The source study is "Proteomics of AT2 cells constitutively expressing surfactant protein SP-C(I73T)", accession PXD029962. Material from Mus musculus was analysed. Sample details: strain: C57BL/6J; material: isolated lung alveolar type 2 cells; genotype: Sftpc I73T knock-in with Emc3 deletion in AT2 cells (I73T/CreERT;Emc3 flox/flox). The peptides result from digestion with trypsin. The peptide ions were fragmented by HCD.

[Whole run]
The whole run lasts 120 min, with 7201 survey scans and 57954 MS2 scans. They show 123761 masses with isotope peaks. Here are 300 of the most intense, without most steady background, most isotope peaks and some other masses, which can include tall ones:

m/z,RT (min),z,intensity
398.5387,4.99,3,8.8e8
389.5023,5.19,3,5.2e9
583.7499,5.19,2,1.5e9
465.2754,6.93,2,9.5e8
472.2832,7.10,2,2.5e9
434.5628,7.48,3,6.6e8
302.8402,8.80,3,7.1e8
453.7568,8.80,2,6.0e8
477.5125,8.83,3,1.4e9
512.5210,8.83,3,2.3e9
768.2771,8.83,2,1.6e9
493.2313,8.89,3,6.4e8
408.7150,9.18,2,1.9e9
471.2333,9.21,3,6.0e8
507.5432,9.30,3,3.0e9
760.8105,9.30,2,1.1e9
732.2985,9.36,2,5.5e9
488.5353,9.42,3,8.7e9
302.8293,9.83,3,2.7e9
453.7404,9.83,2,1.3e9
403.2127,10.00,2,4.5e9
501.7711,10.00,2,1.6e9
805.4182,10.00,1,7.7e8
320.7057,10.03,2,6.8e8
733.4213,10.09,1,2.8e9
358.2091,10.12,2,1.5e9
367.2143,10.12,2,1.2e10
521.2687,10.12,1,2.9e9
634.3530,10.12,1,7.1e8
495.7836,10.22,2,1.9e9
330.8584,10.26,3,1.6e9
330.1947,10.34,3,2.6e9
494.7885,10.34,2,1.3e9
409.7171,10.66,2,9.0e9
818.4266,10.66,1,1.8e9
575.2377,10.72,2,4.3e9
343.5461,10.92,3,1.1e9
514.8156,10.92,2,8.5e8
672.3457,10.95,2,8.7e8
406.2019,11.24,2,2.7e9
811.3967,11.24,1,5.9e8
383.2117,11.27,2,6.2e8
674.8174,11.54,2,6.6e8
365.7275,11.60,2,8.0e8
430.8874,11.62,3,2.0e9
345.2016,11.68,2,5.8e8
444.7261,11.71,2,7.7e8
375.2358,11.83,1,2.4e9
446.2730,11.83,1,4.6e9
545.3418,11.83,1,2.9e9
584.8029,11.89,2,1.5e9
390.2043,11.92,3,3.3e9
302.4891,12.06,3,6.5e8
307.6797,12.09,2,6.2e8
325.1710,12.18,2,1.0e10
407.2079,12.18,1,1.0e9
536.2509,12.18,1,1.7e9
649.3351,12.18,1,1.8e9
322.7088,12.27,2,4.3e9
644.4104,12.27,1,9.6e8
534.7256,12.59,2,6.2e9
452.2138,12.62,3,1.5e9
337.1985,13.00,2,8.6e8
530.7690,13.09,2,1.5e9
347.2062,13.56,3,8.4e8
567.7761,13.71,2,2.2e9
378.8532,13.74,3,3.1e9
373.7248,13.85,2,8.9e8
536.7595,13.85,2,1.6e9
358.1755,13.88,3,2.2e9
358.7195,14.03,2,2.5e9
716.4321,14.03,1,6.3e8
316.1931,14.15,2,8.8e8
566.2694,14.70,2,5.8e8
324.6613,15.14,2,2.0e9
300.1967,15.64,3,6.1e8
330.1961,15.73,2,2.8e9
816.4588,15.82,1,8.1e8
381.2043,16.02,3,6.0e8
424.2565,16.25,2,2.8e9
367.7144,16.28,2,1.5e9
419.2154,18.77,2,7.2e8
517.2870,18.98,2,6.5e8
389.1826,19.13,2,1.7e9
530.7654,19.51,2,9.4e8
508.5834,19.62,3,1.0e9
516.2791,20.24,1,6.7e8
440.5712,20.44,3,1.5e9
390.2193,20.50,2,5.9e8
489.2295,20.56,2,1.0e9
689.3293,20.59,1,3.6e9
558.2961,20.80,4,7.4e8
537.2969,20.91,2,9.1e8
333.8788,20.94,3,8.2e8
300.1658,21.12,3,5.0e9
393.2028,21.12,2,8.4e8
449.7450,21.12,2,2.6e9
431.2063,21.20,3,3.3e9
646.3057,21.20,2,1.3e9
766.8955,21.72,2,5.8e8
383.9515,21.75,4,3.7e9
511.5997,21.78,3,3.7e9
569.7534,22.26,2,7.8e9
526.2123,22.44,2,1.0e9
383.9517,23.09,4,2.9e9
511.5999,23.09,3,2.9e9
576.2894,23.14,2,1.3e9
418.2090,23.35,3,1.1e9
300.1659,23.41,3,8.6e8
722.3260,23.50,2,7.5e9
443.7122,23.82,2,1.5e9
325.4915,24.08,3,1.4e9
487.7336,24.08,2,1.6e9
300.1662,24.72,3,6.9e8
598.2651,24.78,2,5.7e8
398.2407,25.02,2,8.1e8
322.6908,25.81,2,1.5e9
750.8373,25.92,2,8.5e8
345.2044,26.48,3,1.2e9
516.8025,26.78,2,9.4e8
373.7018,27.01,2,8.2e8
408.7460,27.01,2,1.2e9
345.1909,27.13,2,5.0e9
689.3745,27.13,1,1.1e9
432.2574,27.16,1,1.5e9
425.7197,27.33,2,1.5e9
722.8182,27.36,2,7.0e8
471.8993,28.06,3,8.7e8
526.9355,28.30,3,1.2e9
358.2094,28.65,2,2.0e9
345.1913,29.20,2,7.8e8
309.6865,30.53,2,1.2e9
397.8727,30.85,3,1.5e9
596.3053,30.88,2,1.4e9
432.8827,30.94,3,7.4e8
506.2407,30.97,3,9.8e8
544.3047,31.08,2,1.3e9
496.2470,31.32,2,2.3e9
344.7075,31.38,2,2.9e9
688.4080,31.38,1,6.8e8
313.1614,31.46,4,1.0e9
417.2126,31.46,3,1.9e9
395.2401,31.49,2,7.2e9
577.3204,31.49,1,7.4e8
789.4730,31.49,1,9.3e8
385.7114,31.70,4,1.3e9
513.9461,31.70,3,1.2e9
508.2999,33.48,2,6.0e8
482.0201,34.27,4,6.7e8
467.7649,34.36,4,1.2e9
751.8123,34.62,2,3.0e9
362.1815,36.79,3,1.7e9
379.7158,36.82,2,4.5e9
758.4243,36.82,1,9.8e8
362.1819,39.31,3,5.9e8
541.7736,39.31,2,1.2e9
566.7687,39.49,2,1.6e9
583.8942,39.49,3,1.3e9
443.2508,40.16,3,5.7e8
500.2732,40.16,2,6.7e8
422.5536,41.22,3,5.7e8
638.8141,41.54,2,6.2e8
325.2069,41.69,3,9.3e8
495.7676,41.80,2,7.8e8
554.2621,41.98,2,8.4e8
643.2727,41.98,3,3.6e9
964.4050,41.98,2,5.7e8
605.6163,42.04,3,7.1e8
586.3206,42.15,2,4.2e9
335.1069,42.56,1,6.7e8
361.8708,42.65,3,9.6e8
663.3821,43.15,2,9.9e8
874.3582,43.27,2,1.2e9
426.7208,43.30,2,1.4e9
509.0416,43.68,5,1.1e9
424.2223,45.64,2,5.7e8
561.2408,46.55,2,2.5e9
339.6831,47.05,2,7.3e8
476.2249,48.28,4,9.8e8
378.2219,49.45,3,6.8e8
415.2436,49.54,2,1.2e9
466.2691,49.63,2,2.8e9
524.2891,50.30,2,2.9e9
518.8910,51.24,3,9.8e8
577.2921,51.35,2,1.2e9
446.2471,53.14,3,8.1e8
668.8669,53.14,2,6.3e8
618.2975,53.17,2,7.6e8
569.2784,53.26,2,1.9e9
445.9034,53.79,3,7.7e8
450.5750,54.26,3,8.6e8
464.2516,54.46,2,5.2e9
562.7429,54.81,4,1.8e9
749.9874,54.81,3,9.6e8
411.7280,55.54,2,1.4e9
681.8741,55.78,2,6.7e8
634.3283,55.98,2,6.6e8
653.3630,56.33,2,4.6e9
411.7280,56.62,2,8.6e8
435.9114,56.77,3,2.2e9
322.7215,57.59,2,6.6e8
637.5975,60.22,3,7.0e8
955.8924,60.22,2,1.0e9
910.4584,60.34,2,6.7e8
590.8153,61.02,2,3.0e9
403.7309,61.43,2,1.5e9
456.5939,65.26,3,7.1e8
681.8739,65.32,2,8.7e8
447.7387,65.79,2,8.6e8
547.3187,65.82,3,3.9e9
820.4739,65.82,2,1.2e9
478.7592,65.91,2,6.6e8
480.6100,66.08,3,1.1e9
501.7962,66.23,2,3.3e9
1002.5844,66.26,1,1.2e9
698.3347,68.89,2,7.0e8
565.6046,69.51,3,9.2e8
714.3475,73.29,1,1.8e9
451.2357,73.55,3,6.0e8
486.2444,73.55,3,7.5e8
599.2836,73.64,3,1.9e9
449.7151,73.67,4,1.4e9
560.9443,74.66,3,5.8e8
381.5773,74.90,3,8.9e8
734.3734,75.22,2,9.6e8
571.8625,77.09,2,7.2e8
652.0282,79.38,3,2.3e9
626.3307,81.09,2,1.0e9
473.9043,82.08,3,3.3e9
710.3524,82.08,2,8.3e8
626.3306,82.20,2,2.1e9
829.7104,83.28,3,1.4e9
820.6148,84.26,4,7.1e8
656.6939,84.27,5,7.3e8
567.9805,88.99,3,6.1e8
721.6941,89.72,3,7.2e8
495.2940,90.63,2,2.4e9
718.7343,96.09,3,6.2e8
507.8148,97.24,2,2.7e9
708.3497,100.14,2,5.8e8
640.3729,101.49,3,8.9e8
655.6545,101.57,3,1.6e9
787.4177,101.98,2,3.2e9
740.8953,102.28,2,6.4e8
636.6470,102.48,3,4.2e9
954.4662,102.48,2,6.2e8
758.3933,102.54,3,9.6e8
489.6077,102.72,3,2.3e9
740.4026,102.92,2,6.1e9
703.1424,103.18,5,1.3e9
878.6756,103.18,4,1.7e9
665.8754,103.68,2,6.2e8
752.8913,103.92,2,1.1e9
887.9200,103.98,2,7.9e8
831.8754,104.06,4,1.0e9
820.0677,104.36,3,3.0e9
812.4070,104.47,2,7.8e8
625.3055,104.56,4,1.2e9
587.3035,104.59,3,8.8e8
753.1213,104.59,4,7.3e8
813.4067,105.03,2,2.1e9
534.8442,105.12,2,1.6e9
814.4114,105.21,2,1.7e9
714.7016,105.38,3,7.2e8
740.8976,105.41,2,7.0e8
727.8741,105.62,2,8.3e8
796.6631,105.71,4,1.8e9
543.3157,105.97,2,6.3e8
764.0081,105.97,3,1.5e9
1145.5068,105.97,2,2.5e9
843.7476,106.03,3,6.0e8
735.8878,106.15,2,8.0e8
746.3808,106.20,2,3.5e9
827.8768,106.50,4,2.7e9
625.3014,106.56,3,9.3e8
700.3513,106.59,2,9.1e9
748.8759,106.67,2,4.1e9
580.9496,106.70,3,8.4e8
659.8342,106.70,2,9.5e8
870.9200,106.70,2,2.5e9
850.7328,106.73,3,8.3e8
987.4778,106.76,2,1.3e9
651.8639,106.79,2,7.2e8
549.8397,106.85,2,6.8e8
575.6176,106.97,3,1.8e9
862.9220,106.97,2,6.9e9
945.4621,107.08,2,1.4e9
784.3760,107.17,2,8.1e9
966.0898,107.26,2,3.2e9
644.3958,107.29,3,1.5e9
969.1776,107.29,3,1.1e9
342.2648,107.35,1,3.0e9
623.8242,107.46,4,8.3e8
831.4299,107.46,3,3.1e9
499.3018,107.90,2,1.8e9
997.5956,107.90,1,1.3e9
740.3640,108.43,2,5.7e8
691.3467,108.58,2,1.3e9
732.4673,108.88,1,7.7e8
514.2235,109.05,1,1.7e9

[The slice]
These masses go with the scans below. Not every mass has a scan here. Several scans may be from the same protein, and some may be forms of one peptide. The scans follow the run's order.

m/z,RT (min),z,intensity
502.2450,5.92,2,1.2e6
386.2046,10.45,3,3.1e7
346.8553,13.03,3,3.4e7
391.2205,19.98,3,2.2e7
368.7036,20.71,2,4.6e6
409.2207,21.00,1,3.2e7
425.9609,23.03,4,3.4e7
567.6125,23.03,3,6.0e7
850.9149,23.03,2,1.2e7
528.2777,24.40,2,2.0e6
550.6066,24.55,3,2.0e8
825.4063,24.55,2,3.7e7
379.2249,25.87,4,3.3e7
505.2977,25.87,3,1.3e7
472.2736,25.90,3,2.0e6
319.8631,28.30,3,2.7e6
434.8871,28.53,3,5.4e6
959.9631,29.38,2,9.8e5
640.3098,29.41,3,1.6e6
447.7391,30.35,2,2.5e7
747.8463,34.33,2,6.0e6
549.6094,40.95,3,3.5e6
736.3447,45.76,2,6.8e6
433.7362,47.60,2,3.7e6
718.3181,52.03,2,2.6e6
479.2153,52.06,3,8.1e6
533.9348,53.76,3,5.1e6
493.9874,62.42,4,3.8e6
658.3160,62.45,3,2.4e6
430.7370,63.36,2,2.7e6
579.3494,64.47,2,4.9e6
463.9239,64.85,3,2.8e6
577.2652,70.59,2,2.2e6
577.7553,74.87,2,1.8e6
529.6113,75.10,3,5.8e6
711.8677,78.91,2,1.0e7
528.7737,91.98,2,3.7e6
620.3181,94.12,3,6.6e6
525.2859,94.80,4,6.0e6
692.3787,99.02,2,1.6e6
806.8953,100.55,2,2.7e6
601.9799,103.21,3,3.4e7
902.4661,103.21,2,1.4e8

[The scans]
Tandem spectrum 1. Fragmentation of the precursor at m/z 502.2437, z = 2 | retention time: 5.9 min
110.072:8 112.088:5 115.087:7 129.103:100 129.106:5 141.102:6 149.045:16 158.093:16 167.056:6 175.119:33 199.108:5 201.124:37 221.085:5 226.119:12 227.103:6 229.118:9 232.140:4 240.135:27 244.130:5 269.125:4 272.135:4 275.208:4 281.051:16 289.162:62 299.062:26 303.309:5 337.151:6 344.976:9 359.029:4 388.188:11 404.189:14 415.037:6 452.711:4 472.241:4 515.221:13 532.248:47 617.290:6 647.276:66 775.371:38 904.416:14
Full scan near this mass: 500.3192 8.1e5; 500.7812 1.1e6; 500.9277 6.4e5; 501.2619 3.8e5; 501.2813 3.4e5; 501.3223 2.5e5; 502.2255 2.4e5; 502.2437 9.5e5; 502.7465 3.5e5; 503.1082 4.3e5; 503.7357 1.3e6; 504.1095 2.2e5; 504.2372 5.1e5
Ranked matches:
#1 VEKDQDGGR, probability 0.99
Marked peaks:
y1 175.119
y2 232.140
y3 289.162
y4 404.189
y5 532.248
y6 647.276
y7 775.371
y7²⁺ 388.188
y8 904.416
y8²⁺ 452.711
b2 229.118
b4 472.241
y1-NH3 158.093
y3-NH3 272.135
y5-NH3 515.221
a2 201.124
internal KD 244.130
imm. R-NH3 112.088

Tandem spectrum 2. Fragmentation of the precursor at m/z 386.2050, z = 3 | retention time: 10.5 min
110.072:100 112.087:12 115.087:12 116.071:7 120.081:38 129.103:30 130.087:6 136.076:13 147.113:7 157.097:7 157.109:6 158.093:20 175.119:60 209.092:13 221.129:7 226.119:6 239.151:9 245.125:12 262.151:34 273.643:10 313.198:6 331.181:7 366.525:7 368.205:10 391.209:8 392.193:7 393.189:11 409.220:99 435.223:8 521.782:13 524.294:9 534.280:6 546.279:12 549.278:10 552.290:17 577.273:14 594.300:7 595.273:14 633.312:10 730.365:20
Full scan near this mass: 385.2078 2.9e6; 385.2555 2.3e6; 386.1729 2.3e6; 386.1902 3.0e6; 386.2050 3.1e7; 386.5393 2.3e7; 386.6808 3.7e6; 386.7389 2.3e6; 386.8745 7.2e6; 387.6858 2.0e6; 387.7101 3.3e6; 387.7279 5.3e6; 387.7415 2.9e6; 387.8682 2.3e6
Ranked matches:
#1 NGVRPSHFSR, probability 0.99
Marked peaks:
y1 175.119
y2 262.151
y3 409.220
y4 546.279
y4²⁺ 273.643
y5 633.312
y6 730.365
y9²⁺ 521.782
b5 524.294
y1-H2O 157.109
y1-NH3 158.093
y2-NH3 245.125
y3-H2O 391.209
y3-NH3 392.193
y7-NH3²⁺ 435.223
b6-NH3 594.300
internal GV-CO 129.103
internal GV 157.097
internal GVR 313.198
imm. H 110.072
imm. R-NH3 112.087
imm. F 120.081

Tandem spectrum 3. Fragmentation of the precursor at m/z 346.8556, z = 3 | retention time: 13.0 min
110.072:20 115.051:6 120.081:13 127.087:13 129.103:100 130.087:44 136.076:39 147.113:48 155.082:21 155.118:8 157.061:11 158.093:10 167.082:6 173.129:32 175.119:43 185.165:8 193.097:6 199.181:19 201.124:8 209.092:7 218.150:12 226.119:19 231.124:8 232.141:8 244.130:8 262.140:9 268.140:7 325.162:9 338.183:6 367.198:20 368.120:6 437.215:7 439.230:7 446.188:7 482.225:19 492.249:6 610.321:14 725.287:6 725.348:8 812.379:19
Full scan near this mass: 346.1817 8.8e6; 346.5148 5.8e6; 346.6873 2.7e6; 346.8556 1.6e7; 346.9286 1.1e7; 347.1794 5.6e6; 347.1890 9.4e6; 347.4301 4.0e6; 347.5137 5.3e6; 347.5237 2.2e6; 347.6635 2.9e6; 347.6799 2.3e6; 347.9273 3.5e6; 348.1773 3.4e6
Ranked matches:
#1 IISDKDGYK, probability 0.99
Marked peaks:
y1 147.113
y3 367.198
y4 482.225
y5 610.321
y6 725.348
y7 812.379
y1-H2O 129.103
y1-NH3 130.087
a2 199.181
internal SDKD 446.188
imm. Y 136.076

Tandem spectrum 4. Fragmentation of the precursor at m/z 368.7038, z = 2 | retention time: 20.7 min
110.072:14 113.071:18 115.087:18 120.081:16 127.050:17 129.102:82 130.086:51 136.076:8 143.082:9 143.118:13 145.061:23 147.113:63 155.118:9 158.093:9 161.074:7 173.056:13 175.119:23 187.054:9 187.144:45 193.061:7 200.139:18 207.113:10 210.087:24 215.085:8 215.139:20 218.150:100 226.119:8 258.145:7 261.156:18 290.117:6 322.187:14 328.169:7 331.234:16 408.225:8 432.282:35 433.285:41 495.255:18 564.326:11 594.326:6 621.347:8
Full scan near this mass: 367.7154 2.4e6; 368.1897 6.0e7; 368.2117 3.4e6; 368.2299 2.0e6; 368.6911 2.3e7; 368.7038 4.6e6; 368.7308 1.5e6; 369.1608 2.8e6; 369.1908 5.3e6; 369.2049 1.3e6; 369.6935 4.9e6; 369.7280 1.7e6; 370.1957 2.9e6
Ranked matches:
#1 AAVSFNK, probability 0.98
Marked peaks:
y1 147.113
y2 261.156
y3 408.225
y4 495.255
y5 594.326
b2 143.082
y1-H2O 129.102
y1-NH3 130.086
a2 115.087
internal AVS 258.145
imm. F 120.081

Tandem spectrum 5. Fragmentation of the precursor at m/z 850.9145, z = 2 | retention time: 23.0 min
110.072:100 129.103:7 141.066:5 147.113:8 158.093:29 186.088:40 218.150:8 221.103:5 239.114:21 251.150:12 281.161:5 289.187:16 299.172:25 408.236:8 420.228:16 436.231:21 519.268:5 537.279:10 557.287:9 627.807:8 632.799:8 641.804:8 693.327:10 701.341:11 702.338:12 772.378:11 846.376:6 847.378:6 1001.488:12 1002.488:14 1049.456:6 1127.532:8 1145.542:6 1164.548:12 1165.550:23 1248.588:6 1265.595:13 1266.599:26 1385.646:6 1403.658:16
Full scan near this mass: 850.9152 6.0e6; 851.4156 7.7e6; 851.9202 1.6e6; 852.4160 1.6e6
Ranked matches:
#1 NAIHTYTQAGSHMAAK, probability 0.99
Marked peaks:
y1 147.113
y2 218.150
y3 289.187
y4 420.228
y5 557.287
y7 701.341
y8 772.378
y10 1001.488
y11 1164.548
y12 1265.595
b2 186.088
b3 299.172
b4 436.231
b5 537.279
y1-H2O 129.103
b3-H2O 281.161
b5-H2O 519.268
a2 158.093
a4 408.236
internal HT-H2O 221.103
internal HT 239.114
internal IH 251.150
imm. H 110.072
y10 13C 1002.488

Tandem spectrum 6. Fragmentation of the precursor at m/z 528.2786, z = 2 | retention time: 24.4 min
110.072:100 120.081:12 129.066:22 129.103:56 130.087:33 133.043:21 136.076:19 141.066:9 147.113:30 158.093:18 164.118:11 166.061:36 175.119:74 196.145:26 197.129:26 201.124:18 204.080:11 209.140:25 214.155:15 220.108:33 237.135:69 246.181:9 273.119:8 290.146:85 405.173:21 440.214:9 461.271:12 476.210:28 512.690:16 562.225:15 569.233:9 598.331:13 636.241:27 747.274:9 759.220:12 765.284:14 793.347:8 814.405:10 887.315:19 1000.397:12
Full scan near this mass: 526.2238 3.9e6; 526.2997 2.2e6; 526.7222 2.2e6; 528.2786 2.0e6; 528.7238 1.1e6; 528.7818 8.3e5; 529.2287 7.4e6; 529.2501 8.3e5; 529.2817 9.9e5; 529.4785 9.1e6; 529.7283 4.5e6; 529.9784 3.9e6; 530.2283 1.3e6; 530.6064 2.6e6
Ranked matches:
#1 QLTDHTNVK, probability 0.99
Marked peaks:
y1 147.113
y2 246.181
y4 461.271
y5 598.331
y7 814.405
y1-H2O 129.103
y1-NH3 130.087
b4-H2O 440.214
b7-NH3 793.347
a2 214.155
imm. H 110.072

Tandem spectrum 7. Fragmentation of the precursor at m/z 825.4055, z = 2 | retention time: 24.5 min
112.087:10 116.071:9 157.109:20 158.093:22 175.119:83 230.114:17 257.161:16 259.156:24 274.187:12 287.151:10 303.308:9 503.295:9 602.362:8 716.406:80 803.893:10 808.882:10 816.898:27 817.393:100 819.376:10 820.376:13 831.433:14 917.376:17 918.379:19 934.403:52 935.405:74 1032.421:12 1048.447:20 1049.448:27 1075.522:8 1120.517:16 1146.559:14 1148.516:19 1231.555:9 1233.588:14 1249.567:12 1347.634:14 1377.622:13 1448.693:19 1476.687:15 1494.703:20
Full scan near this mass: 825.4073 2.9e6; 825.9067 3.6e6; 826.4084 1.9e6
Ranked matches:
#1 RFNSANEDNVTQVR, probability 0.90
Marked peaks:
y1 175.119
y2 274.187
y4 503.295
y5 602.362
y6 716.406
y7 831.433
b7 819.376
b8 934.403
b9 1048.447
y1-H2O 157.109
y1-NH3 158.093
y2-NH3 257.161
b2-NH3 287.151
b8-NH3 917.376
p-NH3²⁺ 816.898
internal TQ 230.114
imm. R-NH3 112.087
b8-NH3 13C 918.379

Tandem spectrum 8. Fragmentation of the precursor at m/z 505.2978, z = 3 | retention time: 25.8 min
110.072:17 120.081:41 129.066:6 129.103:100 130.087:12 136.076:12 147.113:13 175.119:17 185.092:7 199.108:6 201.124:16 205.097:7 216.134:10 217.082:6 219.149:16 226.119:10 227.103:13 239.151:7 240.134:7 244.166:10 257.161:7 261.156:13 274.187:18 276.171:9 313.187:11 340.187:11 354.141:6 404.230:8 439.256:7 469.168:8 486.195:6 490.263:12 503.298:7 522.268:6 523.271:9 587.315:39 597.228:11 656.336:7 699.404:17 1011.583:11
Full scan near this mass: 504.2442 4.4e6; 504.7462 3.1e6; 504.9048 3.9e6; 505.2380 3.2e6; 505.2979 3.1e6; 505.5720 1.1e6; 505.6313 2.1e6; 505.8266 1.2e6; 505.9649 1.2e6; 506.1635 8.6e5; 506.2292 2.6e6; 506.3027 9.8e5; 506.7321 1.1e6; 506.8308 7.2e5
Ranked matches:
#1 VFKQPSKPEIVNK, probability 0.90
Marked peaks:
y1 147.113
y2 261.156
y6 699.404
y9 1011.583
b4 503.298
y1-H2O 129.103
y1-NH3 130.087
a2 219.149
internal PSK 313.187
internal PEI 340.187
internal FKQ 404.230
internal PEIV 439.256
imm. F 120.081
Looks chimeric with: DTHDQLSEPSEVR, charge 3, m/z 504.91; its peaks: y1 175.119, b2 217.082, y2 274.187, b3 354.141, b4 469.168, y4 490.263, y5 587.315, b5 597.228

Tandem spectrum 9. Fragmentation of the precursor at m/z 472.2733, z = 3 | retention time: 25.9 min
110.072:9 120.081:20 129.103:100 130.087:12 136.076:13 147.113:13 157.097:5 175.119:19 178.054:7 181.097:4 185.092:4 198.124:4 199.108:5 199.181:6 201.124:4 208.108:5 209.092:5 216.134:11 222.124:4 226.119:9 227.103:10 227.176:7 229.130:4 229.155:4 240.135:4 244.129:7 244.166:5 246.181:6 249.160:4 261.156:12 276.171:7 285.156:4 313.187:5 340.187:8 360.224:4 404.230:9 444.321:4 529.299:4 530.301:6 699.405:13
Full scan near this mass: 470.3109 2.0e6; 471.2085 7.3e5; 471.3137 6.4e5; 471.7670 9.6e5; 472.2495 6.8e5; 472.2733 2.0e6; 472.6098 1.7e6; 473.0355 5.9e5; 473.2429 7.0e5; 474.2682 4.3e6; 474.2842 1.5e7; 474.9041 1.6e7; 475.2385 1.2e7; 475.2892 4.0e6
Compared with scan 8, the neutral mass is about 99.07 Da lighter. The two peak together, so the shorter may have broken off the longer in the ion source. Shared peaks include scan 8's y1, y2 and y6. Shifted by that mass: that scan's b4 to 404.230 (b3 here).
Ranked matches:
#1 FKQPSKPEIVNK, probability 0.99
Marked peaks:
y1 147.113
y2 261.156
y3 360.224
y6 699.405
b2 276.171
b3 404.230
y1-H2O 129.103
y1-NH3 130.087
y2-NH3 244.129
internal PSK 313.187
internal PEI 340.187
imm. F 120.081

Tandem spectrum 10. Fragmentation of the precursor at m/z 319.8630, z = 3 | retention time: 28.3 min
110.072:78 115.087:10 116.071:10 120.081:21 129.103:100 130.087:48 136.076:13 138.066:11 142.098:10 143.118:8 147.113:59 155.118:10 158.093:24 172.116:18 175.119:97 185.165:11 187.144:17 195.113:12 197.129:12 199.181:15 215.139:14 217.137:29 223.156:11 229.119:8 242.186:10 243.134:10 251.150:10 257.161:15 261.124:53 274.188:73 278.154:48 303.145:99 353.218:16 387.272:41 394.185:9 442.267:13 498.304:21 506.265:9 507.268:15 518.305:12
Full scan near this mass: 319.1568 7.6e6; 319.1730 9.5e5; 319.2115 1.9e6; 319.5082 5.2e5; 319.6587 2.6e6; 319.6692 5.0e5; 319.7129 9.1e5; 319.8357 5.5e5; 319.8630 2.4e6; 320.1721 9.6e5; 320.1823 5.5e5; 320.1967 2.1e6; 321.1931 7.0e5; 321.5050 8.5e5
Ranked matches:
#1 KLEAEIVR, probability 0.99
Marked peaks:
y1 175.119
y2 274.188
y3 387.272
b2 242.186
b4 442.267
y1-NH3 158.093
y2-NH3 257.161
y4-H2O 498.304
b3-H2O 353.218

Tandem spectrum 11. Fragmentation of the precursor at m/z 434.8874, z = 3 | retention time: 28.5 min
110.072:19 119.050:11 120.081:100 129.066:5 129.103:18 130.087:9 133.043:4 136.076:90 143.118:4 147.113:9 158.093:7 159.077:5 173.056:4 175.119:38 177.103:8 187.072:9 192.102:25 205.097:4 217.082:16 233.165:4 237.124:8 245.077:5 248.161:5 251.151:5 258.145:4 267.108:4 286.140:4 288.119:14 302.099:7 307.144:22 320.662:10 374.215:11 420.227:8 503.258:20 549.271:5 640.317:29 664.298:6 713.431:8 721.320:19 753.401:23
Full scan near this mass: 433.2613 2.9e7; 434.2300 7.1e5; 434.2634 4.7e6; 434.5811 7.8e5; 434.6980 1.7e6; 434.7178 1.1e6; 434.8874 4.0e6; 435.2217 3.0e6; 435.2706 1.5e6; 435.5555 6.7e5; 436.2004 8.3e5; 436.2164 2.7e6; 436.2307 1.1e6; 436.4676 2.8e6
Ranked matches:
#1 YTDAVLHEAQR, probability 0.99
Marked peaks:
y1 175.119
y3 374.215
y4 503.258
y5 640.317
y5²⁺ 320.662
y6 753.401
y1-NH3 158.093
a2 237.124
internal DA-CO 159.077
internal DA 187.072
internal TD 217.082
internal LH 251.151
internal HE 267.108
internal DAV 286.140
internal TDA 288.119
imm. H 110.072
imm. Y 136.076

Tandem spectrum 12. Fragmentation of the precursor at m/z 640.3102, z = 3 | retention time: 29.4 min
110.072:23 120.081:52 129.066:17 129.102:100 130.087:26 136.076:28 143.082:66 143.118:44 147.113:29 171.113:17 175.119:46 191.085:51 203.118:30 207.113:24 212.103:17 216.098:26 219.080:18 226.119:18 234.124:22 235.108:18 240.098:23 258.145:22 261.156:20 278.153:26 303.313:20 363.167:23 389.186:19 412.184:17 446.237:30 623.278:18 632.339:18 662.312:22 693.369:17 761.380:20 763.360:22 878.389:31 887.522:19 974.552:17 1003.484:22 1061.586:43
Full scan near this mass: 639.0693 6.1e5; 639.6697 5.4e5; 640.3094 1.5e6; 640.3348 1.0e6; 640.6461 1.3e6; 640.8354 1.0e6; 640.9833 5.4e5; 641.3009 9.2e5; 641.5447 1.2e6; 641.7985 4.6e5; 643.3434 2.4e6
Ranked matches:
#1 GIQQATAGVSQDTSENANK, probability 0.90
Marked peaks:
y1 147.113
y2 261.156
y4 446.237
y6 662.312
y7 763.360
y8 878.389
b2 171.113
y1-H2O 129.102
y1-NH3 130.087
a2 143.118

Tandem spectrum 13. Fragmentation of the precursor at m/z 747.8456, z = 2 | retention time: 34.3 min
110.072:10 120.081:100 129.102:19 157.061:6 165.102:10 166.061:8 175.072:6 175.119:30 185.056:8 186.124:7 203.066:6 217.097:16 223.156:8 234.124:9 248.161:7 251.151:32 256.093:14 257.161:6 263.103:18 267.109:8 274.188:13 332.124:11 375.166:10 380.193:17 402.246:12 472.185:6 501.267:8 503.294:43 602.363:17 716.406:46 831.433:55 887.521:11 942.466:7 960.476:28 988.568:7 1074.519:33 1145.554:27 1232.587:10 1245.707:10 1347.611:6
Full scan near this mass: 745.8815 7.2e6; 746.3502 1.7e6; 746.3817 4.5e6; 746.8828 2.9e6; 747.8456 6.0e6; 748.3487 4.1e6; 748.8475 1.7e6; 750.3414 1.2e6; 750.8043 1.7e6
Compared with scan 7, the neutral mass is about 155.12 Da lighter. Shared peaks include scan 7's y1, y2, y4, y5, y6 and y7.
Ranked matches:
#1 FN[Deamidated]SANEDNVTQVR, probability 0.99
Marked peaks:
y1 175.119
y2 274.188
y3 402.246
y4 503.294
y5 602.363
y6 716.406
y7 831.433
y8 960.476
y9 1074.519
y10 1145.554
y11 1232.587
y12 1347.611
b2 263.103
y2-NH3 257.161
y8-H2O 942.466
b3-H2O 332.124
internal N[Deamidated]S-CO 175.072
internal N[Deamidated]S-H2O 185.056
internal N[Deamidated]S 203.066
imm. F 120.081

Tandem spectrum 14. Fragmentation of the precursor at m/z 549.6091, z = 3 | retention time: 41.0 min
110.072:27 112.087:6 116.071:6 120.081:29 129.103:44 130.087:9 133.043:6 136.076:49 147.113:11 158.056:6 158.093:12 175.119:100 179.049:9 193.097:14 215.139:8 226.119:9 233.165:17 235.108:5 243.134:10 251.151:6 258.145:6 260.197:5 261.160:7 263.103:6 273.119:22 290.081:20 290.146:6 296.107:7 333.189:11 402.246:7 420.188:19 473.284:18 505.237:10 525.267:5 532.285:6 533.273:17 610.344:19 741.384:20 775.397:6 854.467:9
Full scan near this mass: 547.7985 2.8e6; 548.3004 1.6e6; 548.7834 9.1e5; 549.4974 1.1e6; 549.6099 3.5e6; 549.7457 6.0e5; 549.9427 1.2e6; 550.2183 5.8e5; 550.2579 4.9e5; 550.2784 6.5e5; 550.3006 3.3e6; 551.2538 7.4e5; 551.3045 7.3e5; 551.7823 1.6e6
Ranked matches:
#1 GSGYQGDKIMHAINR, probability 0.90
Marked peaks:
y1 175.119
y3 402.246
y4 473.284
y5 610.344
y6 741.384
y7 854.467
y1-NH3 158.093
imm. H 110.072
imm. R-NH3 112.087
imm. Y 136.076

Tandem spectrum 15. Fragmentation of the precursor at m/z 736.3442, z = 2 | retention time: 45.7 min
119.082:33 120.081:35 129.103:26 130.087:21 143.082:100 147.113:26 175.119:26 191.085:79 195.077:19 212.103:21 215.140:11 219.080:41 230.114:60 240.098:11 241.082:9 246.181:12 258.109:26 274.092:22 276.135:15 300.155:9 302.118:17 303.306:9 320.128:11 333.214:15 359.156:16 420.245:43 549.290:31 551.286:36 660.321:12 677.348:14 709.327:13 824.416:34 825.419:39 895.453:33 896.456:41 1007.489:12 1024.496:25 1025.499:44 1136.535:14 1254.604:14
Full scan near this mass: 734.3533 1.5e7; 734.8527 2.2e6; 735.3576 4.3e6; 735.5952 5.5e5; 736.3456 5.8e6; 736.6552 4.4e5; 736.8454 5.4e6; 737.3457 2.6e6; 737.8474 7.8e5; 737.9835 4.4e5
Ranked matches:
#1 SMTQEAFQESSVK, probability 0.99
Marked peaks:
y1 147.113
y2 246.181
y3 333.214
y4 420.245
y5 549.290
y6 677.348
y7 824.416
y8 895.453
y9 1024.496
b2 219.080
b3 320.128
y1-H2O 129.103
y1-NH3 130.087
y6-NH3 660.321
b3-H2O 302.118
a2 191.085
internal TQ-H2O 212.103
internal TQ 230.114
internal QE-H2O 240.098
internal QE 258.109
internal FQ 276.135
internal TQE 359.156
imm. F 120.081

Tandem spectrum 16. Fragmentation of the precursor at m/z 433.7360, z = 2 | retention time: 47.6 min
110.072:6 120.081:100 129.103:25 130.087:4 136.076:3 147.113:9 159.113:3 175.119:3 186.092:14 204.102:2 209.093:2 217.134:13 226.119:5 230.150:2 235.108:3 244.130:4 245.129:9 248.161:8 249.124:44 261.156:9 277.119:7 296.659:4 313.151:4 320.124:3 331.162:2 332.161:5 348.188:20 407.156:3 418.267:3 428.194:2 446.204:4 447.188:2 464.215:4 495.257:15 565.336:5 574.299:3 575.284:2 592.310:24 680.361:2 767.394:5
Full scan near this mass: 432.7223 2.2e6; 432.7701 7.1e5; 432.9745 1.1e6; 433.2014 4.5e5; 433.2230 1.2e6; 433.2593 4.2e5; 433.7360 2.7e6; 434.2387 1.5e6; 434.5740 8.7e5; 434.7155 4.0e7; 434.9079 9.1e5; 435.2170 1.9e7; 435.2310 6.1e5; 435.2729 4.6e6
Ranked matches:
#1 VSDFGLTK, probability 0.99
Marked peaks:
y1 147.113
y2 248.161
y4 418.267
y5 565.336
y6 680.361
y7 767.394
y1-H2O 129.103
y1-NH3 130.087
y2-H2O 230.150
a2 159.113
internal DFG 320.124
internal SDFG 407.156
imm. F 120.081

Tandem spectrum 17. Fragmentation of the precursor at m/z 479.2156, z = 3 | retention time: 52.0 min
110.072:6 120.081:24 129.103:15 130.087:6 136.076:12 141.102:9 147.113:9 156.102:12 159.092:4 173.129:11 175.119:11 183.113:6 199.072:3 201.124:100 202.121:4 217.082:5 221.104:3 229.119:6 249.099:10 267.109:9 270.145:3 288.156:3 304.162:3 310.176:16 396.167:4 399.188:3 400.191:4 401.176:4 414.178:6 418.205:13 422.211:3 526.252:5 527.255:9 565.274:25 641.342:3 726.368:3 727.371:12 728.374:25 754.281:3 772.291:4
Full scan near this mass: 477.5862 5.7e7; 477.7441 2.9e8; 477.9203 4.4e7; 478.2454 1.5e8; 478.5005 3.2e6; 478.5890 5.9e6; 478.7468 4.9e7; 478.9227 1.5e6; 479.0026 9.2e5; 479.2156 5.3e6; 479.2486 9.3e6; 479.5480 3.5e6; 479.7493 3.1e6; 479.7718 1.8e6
Ranked matches:
#1 EHFQDDVFNER, probability 0.99
Marked peaks:
y1 175.119
y2 304.162
y3 418.205
y4 565.274
b2 267.109
b3 414.178
b6 772.291
y3-H2O 400.191
y3-NH3 401.176
b2-H2O 249.099
b3-H2O 396.167
b6-H2O 754.281
imm. H 110.072
imm. F 120.081

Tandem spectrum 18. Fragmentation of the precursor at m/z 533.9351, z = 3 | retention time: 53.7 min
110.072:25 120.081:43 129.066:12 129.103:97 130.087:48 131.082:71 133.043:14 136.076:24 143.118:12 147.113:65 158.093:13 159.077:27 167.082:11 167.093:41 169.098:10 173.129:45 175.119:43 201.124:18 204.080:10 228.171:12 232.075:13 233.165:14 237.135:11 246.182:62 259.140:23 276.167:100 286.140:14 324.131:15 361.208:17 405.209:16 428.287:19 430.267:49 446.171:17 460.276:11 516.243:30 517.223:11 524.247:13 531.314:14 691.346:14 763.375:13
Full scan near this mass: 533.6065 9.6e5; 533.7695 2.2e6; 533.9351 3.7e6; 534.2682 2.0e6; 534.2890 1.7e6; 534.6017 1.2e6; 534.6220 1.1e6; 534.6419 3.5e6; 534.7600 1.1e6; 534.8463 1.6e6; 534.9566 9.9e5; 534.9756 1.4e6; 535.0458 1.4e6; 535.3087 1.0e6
Ranked matches:
#1 SALEH[Carbamidomethyl]SVQC[Carbamidomethyl]AVDVK, probability 0.55
#2 SALE[Carbamidomethyl]HSVQC[Carbamidomethyl]AVDVK, probability 0.10
#3 [Carbamidomethyl]-SALEHSVQC[Carbamidomethyl]AVDVK, probability 0.10
Too few site-determining ions to place the modification firmly.
Marked peaks, assuming the first:
y1 147.113
y2 246.182
y3 361.208
y4 460.276
y5 531.314
y6 691.346
b2 159.077
y1-H2O 129.103
y1-NH3 130.087
y2-H2O 228.171
b7-H2O 763.375
a2 131.082
internal AVD 286.140
internal C[Carbamidomethyl]AVD 446.171
internal LEH[Carbamidomethyl]S 524.247
imm. H 110.072
imm. C(cam) 133.043

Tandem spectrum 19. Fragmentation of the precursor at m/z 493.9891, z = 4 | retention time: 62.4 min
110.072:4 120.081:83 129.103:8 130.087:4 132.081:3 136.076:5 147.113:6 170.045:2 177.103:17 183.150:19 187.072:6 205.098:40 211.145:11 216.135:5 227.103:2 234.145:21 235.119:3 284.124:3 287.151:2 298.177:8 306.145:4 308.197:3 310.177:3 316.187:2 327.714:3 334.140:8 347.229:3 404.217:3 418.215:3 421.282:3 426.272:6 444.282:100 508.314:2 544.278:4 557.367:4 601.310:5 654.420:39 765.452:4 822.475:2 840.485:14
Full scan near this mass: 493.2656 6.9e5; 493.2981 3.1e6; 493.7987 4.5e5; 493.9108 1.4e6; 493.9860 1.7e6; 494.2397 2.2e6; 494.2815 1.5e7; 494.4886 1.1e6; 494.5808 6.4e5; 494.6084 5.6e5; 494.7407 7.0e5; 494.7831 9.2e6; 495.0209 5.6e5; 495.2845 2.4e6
Ranked matches:
#1 FRPAEPHFTSDGSSFYK, probability 0.90
Marked peaks:
y1 147.113
y2 310.177
y4 544.278
b5 601.310
b7²⁺ 418.215
y1-H2O 129.103
y1-NH3 130.087
b2-NH3 287.151
imm. H 110.072
imm. F 120.081
imm. Y 136.076

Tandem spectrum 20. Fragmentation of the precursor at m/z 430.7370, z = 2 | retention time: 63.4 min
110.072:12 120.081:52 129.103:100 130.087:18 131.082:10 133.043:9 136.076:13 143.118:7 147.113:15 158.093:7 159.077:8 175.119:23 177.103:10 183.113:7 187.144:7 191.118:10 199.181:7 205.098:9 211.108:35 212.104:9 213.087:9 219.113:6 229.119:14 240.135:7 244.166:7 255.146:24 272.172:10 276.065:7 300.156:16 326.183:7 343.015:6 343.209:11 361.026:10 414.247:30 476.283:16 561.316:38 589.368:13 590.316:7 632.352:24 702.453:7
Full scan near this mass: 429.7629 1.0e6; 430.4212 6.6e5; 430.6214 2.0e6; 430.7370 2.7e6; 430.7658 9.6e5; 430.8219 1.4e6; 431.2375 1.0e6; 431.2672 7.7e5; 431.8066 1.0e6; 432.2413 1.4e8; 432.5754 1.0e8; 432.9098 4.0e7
Ranked matches:
#1 [Acetyl]-SVAFAAPR, probability 0.99
Marked peaks:
y1 175.119
y2 272.172
y3 343.209
y4 414.247
y5 561.316
y6 632.352
b2 229.119
b3 300.156
y1-NH3 158.093
y2-NH3 255.146
y3-NH3 326.183
b2-H2O 211.108
internal AF-CO 191.118
internal AF 219.113
internal AAP 240.135
imm. F 120.081

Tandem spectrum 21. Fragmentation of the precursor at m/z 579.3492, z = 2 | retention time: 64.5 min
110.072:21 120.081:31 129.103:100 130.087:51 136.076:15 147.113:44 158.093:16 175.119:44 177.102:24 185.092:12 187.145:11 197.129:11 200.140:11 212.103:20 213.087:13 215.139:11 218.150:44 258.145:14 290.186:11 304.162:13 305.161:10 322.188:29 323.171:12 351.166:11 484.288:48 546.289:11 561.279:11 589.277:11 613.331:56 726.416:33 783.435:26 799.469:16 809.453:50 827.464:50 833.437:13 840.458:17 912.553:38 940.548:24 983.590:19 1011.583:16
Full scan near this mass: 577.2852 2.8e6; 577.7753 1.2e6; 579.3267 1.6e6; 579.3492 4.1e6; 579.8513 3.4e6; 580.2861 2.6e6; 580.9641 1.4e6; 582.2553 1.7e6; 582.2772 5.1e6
Ranked matches:
#1 RVLDELTLAK, probability 0.99
Marked peaks:
y1 147.113
y2 218.150
b4 484.288
b5 613.331
b6 726.416
b7 827.464
b8 940.548
b9 1011.583
y1-H2O 129.103
y1-NH3 130.087
y2-H2O 200.140
b7-H2O 809.453
a7 799.469
a8 912.553
a9 983.590
internal LT-CO 187.145
internal LT-H2O 197.129
internal LT 215.139

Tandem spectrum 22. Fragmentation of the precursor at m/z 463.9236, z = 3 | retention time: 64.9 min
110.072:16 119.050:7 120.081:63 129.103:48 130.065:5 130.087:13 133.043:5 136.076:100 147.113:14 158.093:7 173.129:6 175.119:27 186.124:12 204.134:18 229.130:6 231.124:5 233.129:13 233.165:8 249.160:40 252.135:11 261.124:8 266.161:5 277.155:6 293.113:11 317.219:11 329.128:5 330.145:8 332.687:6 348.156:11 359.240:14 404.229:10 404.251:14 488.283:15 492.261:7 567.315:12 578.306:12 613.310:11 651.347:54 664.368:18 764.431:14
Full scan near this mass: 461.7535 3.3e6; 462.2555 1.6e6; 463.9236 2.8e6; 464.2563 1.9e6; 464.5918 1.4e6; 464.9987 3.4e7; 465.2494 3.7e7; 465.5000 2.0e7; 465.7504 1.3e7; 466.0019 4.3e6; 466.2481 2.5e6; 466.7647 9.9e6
Ranked matches:
#1 KHEAFLPYSLGK, probability 0.99
Marked peaks:
y1 147.113
y2 204.134
y3 317.219
y4 404.251
y5 567.315
y6 664.368
y6²⁺ 332.687
b2 266.161
b5 613.310
y1-H2O 129.103
y1-NH3 130.087
y2-H2O 186.124
internal PY-CO 233.129
internal PY 261.124
internal EAF-H2O 330.145
internal EAF 348.156
imm. H 110.072
imm. F 120.081
imm. Y 136.076
Looks chimeric with: YLYEIAR, charge 2, m/z 464.25; its peaks: y1 175.119, b2 277.155, y3 359.240, y4 488.283, y5 651.347, y6 764.431

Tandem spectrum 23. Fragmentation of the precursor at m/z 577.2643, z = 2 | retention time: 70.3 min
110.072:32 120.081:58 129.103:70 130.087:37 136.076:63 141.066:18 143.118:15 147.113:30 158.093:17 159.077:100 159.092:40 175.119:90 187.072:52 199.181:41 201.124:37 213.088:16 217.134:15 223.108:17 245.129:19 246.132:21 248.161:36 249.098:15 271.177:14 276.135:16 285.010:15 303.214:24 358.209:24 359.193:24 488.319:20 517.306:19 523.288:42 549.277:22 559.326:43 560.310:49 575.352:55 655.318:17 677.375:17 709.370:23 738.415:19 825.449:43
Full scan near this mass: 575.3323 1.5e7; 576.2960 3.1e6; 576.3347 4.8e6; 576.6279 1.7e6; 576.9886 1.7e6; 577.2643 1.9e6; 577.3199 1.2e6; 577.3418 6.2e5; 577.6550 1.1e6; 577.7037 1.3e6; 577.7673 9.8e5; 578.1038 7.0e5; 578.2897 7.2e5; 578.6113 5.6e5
Ranked matches:
#1 DAEEWFQTK, probability 0.99
Marked peaks:
y1 147.113
y2 248.161
y4 523.288
y5 709.370
b2 187.072
y1-H2O 129.103
y1-NH3 130.087
y3-H2O 358.209
y3-NH3 359.193
a2 159.077
imm. F 120.081
imm. W 159.092
Looks chimeric with: LIQHANVQSYSSLIR, charge 3, m/z 576.99; its peaks: y1 175.119, y4 488.319, y5 575.352, b6 677.375, y6 738.415, y7 825.449

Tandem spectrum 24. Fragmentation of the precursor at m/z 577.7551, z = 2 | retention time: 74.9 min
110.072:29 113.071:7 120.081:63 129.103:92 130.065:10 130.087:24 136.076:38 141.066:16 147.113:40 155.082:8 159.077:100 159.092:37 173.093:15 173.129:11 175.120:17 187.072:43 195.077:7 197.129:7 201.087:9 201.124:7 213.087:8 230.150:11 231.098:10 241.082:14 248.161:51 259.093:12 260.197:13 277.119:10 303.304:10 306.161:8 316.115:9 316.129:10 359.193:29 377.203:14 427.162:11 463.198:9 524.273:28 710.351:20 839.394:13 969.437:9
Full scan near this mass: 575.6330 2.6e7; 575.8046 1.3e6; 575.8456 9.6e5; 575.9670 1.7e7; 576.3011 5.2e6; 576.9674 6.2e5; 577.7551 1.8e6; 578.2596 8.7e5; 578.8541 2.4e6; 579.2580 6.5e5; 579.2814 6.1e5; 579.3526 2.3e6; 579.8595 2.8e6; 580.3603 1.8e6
Compared with scan 23, this peptide measures about 0.98 Da heavier. Recurring here: that scan's b2, y1 and y2. Moved by the same mass: that scan's y4 to 524.273, y5 to 710.351.
Ranked matches:
#1 DAEEWFQ[Deamidated]TK, probability 0.99
Marked peaks:
y1 147.113
y2 248.161
y3 377.203
y4 524.273
y5 710.351
y6 839.394
b2 187.072
b3 316.115
y1-H2O 129.103
y1-NH3 130.087
y2-H2O 230.150
y3-H2O 359.193
a2 159.077
internal AE-CO 173.093
internal AE 201.087
internal Q[Deamidated]T-H2O 213.087
internal Q[Deamidated]T 231.098
internal EE-H2O 241.082
internal EE 259.093
internal FQ[Deamidated] 277.119
internal EW 316.129
internal EWF 463.198
imm. F 120.081
imm. W 159.092

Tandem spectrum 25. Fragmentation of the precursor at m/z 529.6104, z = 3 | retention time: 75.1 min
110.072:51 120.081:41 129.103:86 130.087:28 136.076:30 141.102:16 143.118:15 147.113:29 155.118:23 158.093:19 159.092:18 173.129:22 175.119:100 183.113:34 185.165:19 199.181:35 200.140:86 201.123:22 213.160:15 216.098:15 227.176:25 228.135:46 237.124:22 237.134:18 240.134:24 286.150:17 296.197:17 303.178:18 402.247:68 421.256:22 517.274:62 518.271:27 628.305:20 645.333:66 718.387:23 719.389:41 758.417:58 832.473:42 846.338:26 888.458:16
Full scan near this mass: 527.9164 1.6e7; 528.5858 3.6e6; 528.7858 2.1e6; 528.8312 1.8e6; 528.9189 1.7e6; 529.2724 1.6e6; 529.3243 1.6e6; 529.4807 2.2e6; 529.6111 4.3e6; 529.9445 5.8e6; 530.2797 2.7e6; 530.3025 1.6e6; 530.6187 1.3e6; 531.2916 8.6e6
Ranked matches:
#1 NLGSINTELQDVQR, probability 0.99
Marked peaks:
y1 175.119
y2 303.178
y3 402.247
y4 517.274
y5 645.333
y6 758.417
b2 228.135
y1-NH3 158.093
y2-NH3 286.150
y5-NH3 628.305
a2 200.140
internal SI-CO 173.129
internal SI-H2O 183.113
internal SI 201.123
internal NT 216.098

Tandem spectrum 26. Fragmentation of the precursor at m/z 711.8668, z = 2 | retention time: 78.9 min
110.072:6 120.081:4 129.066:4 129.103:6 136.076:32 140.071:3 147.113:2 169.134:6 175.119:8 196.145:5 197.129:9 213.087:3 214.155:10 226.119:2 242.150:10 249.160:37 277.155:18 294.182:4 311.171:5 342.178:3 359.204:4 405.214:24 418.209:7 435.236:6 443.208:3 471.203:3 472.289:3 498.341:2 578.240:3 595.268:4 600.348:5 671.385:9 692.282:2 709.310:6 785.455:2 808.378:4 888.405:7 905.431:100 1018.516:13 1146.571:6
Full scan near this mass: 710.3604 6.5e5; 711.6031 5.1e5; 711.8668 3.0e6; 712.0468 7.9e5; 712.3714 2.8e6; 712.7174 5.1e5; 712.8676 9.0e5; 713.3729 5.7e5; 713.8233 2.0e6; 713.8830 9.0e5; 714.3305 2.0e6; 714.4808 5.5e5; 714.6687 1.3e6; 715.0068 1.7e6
Ranked matches:
#1 YLQIPVNC[Carbamidomethyl]PYR, probability 0.99
Marked peaks:
y1 175.119
y3 435.236
y4 595.268
y5 709.310
y6 808.378
y7 905.431
y8 1018.516
y9 1146.571
b2 277.155
b3 405.214
y3-NH3 418.209
y4-NH3 578.240
y5-NH3 692.282
y7-NH3 888.405
a2 249.160
internal PV-CO 169.134
internal PV 197.129
internal LQ-CO 214.155
internal LQ 242.150
internal PVN 311.171
internal PVNC[Carbamidomethyl] 471.203
imm. Y 136.076

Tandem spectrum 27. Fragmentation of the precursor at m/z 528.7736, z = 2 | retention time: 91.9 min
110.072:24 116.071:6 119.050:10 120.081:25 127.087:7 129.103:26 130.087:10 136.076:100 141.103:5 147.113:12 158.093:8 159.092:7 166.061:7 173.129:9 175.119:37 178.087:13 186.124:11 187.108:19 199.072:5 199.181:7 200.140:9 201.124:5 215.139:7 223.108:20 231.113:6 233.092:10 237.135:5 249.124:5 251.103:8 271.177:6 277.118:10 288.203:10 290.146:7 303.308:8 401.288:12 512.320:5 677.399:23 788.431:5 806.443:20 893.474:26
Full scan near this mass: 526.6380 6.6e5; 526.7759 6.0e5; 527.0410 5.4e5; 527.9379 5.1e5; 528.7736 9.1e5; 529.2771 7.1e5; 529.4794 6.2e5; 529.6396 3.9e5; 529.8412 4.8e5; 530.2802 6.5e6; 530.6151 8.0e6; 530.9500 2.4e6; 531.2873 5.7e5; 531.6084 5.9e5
Ranked matches:
#1 YSEFELLR, probability 0.99
Marked peaks:
y1 175.119
y2 288.203
y3 401.288
y5 677.399
y6 806.443
y7 893.474
b2 251.103
y1-NH3 158.093
y2-NH3 271.177
y4-H2O 512.320
y6-H2O 788.431
b2-H2O 233.092
a2 223.108
internal EF-CO 249.124
internal EF 277.118
imm. F 120.081
imm. Y 136.076

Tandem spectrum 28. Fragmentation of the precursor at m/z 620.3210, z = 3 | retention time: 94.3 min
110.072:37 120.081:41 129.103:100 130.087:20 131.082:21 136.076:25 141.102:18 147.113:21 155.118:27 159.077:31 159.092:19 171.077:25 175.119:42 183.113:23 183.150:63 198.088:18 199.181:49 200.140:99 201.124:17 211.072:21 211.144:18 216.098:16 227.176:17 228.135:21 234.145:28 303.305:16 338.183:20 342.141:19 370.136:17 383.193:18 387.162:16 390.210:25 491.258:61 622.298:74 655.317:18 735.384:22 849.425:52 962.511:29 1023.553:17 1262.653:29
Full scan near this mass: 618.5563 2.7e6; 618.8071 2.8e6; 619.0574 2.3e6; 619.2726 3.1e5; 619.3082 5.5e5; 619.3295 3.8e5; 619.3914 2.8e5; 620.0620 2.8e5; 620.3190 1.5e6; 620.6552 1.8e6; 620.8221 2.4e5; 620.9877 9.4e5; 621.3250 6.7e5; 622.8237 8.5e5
Ranked matches:
#1 TGGGNPIGDKLNIMTAGSR, probability 0.99
Marked peaks:
y1 175.119
y4 390.210
y5 491.258
y6 622.298
y7 735.384
y8 849.425
y9 962.511
y12 1262.653
b2 159.077
b3 216.098
b5 387.162
b3-H2O 198.088
b5-NH3 370.136
a2 131.082
internal PIGD 383.193

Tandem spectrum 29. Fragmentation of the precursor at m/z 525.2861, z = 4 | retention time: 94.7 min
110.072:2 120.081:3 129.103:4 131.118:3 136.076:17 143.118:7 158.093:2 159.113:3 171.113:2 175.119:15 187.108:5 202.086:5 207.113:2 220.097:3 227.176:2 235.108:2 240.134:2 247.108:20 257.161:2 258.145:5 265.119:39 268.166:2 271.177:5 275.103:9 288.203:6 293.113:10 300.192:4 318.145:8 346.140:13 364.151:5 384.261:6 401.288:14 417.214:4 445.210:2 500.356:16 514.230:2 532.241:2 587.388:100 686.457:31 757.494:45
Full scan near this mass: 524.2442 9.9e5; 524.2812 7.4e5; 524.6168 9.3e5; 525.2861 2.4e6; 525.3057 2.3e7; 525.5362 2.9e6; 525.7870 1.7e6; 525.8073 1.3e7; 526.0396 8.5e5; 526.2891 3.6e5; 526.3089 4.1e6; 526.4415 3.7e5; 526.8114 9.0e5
Ranked matches:
#1 LC[Carbamidomethyl]ENIAGHLKDAQLFIQK, probability 0.60
Marked peaks:
y4²⁺ 268.166
y1-H2O 129.103
y2-H2O 257.161
y2-NH3 258.145
imm. H 110.072
imm. F 120.081

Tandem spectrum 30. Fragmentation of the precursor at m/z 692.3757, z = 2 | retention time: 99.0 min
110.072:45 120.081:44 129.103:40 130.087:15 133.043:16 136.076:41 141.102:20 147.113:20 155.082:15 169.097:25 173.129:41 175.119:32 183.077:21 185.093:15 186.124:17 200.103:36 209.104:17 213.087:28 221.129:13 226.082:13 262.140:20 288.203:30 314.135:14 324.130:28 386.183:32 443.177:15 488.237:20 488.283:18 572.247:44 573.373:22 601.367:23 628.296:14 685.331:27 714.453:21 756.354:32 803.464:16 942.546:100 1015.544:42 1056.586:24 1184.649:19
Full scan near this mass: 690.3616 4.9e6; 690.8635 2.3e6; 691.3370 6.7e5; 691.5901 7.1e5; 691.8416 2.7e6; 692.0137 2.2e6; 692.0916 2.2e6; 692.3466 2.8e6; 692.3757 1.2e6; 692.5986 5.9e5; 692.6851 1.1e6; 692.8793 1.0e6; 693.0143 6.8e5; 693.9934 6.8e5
Ranked matches:
#1 AQQNPMLLAELR, probability 0.99
Marked peaks:
y1 175.119
y2 288.203
y4 488.283
y5 601.367
y6 714.453
y8 942.546
y9 1056.586
y10 1184.649
b2 200.103
b2-NH3 183.077

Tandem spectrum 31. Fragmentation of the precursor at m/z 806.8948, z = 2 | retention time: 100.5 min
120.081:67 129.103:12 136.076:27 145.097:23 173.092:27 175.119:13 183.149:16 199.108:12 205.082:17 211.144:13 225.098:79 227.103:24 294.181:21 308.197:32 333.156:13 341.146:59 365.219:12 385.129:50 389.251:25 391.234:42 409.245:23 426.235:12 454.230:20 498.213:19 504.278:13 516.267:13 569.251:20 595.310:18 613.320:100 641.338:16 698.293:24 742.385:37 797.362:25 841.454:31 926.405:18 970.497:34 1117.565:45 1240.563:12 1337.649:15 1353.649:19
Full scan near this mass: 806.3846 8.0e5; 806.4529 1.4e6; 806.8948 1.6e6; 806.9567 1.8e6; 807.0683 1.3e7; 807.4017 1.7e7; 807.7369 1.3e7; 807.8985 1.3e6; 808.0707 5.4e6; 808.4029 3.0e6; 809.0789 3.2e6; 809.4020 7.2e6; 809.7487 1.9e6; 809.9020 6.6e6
Ranked matches:
#1 GAFGYFEVTHDITR, probability 0.99
Marked peaks:
y1 175.119
y3 389.251
y4 504.278
y5 641.338
y6 742.385
y7 841.454
y8 970.497
y9 1117.565
y11 1337.649
b4 333.156
imm. F 120.081
imm. Y 136.076

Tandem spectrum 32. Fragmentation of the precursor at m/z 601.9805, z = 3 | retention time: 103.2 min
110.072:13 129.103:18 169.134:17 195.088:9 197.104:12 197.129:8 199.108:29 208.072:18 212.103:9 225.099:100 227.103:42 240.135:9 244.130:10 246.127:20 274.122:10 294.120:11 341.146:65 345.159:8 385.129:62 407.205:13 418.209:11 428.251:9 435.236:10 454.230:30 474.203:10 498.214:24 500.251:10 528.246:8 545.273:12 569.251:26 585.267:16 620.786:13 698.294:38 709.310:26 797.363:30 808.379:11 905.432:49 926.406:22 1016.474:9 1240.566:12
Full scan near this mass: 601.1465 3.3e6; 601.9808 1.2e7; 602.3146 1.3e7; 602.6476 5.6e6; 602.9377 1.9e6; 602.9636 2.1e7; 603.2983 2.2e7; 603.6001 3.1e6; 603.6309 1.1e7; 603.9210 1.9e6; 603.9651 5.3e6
Against scan 26, the neutral mass is about 381.20 Da heavier. Shared peaks include that scan's y3, y5, y6 and y7.
Ranked matches:
#1 LGPNYLQIPVNC[Carbamidomethyl]PYR, probability 0.90
Marked peaks:
y3 435.236
y5 709.310
y6 808.379
y7 905.432
b5 545.273
y3-NH3 418.209
b5-NH3 528.246

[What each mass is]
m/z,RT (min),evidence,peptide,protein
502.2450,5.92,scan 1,VEKDQDGGR,Rps19
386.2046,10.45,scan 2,NGVRPSHFSR,Rps19
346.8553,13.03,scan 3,IISDKDGYK,Dpp4
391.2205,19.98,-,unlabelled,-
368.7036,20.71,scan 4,AAVSFNK,Fkbp15
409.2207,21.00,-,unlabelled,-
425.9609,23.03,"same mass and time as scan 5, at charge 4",NAIHTYTQAGSHMAAK,Cat
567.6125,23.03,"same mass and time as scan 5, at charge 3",NAIHTYTQAGSHMAAK,Cat
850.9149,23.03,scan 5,NAIHTYTQAGSHMAAK,Cat
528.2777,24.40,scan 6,QLTDHTNVK,Dpp4
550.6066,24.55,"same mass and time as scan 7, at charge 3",RFNSANEDNVTQVR,Cat
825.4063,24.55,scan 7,RFNSANEDNVTQVR,Cat
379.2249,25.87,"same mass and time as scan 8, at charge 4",VFKQPSKPEIVNK,Alcam
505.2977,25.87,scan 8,VFKQPSKPEIVNK,Alcam
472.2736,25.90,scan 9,FKQPSKPEIVNK,Alcam
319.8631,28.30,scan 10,KLEAEIVR,Sgpl1
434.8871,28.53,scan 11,YTDAVLHEAQR,Cyp2s1
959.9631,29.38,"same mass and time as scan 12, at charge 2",GIQQATAGVSQDTSENANK,Nr3c1
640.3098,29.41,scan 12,GIQQATAGVSQDTSENANK,Nr3c1
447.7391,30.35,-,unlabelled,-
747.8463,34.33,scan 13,FN[Deamidated]SANEDNVTQVR,Cat
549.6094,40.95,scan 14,GSGYQGDKIMHAINR,Dpp4
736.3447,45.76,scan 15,SMTQEAFQESSVK,Sun2
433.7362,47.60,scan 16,VSDFGLTK,Csk
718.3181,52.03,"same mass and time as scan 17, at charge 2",EHFQDDVFNER,Nampt
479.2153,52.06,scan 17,EHFQDDVFNER,Nampt
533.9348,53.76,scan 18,SALEH[Carbamidomethyl]SVQC[Carbamidomethyl]AVDVK (uncertain),"Cat, if the peptide is right"
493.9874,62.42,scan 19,FRPAEPHFTSDGSSFYK,Dpp4
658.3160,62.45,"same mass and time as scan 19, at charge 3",FRPAEPHFTSDGSSFYK,Dpp4
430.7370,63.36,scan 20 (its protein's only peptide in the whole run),[Acetyl]-SVAFAAPR,Ss18 (rests on one peptide)
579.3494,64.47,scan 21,RVLDELTLAK,"Krt13 (or a close relative), a contaminant"
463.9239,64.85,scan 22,KHEAFLPYSLGK,Cyp2s1
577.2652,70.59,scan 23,DAEEWFQTK,"Krt13 (or a close relative), a contaminant"
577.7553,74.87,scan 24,DAEEWFQ[Deamidated]TK,"Krt13 (or a close relative), a contaminant"
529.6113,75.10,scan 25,NLGSINTELQDVQR,Sec22b
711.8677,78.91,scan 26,YLQIPVNC[Carbamidomethyl]PYR,Cat
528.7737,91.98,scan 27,YSEFELLR,Snx4
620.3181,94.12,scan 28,TGGGNPIGDKLNIMTAGSR,Cat
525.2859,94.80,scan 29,LC[Carbamidomethyl]ENIAGHLKDAQLFIQK (uncertain),"Cat, if the peptide is right"
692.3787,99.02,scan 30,AQQNPMLLAELR,Dtnb
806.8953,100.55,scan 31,GAFGYFEVTHDITR,Cat
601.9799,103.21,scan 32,LGPNYLQIPVNC[Carbamidomethyl]PYR,Cat
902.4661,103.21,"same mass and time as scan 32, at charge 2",LGPNYLQIPVNC[Carbamidomethyl]PYR,Cat

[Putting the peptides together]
- Scans 1 and 2: 2 peptides of Small ribosomal subunit protein eS19 (Rps19, Q9CZX8). These scans cover residues 85-94 and 113-121 of its 145 residues.
- Scans 3, 6, 14 and 19: 4 peptides of Dipeptidyl peptidase 4 (Dpp4, P28843). These scans cover residues 351-376, 429-437 and 576-590 of its 760 residues.
- Scans 5, 7, 13, 26, 28, 31 and 32: 7 peptides of Catalase (Cat, P24270). These scans cover residues 29-47, 80-93, 366-380, 431-444 and 507-522 of its 527 residues. Scans 18 and 29 may belong here too.
- Scans 8 and 9: 2 peptides of CD166 antigen (Alcam, Q61490). These scans cover residues 130-142 of its 583 residues.
- Scans 11 and 22: 2 peptides of Cytochrome P450 2S1 (Cyp2s1, Q9DBX6). These scans cover residues 353-363 and 427-438 of its 501 residues.
- Scans 21, 23 and 24: 2 peptides of Keratin, type I cytoskeletal 13 (Krt13, P08730), a common contaminant. These scans cover residues 205-214 and 283-291 of its 437 residues.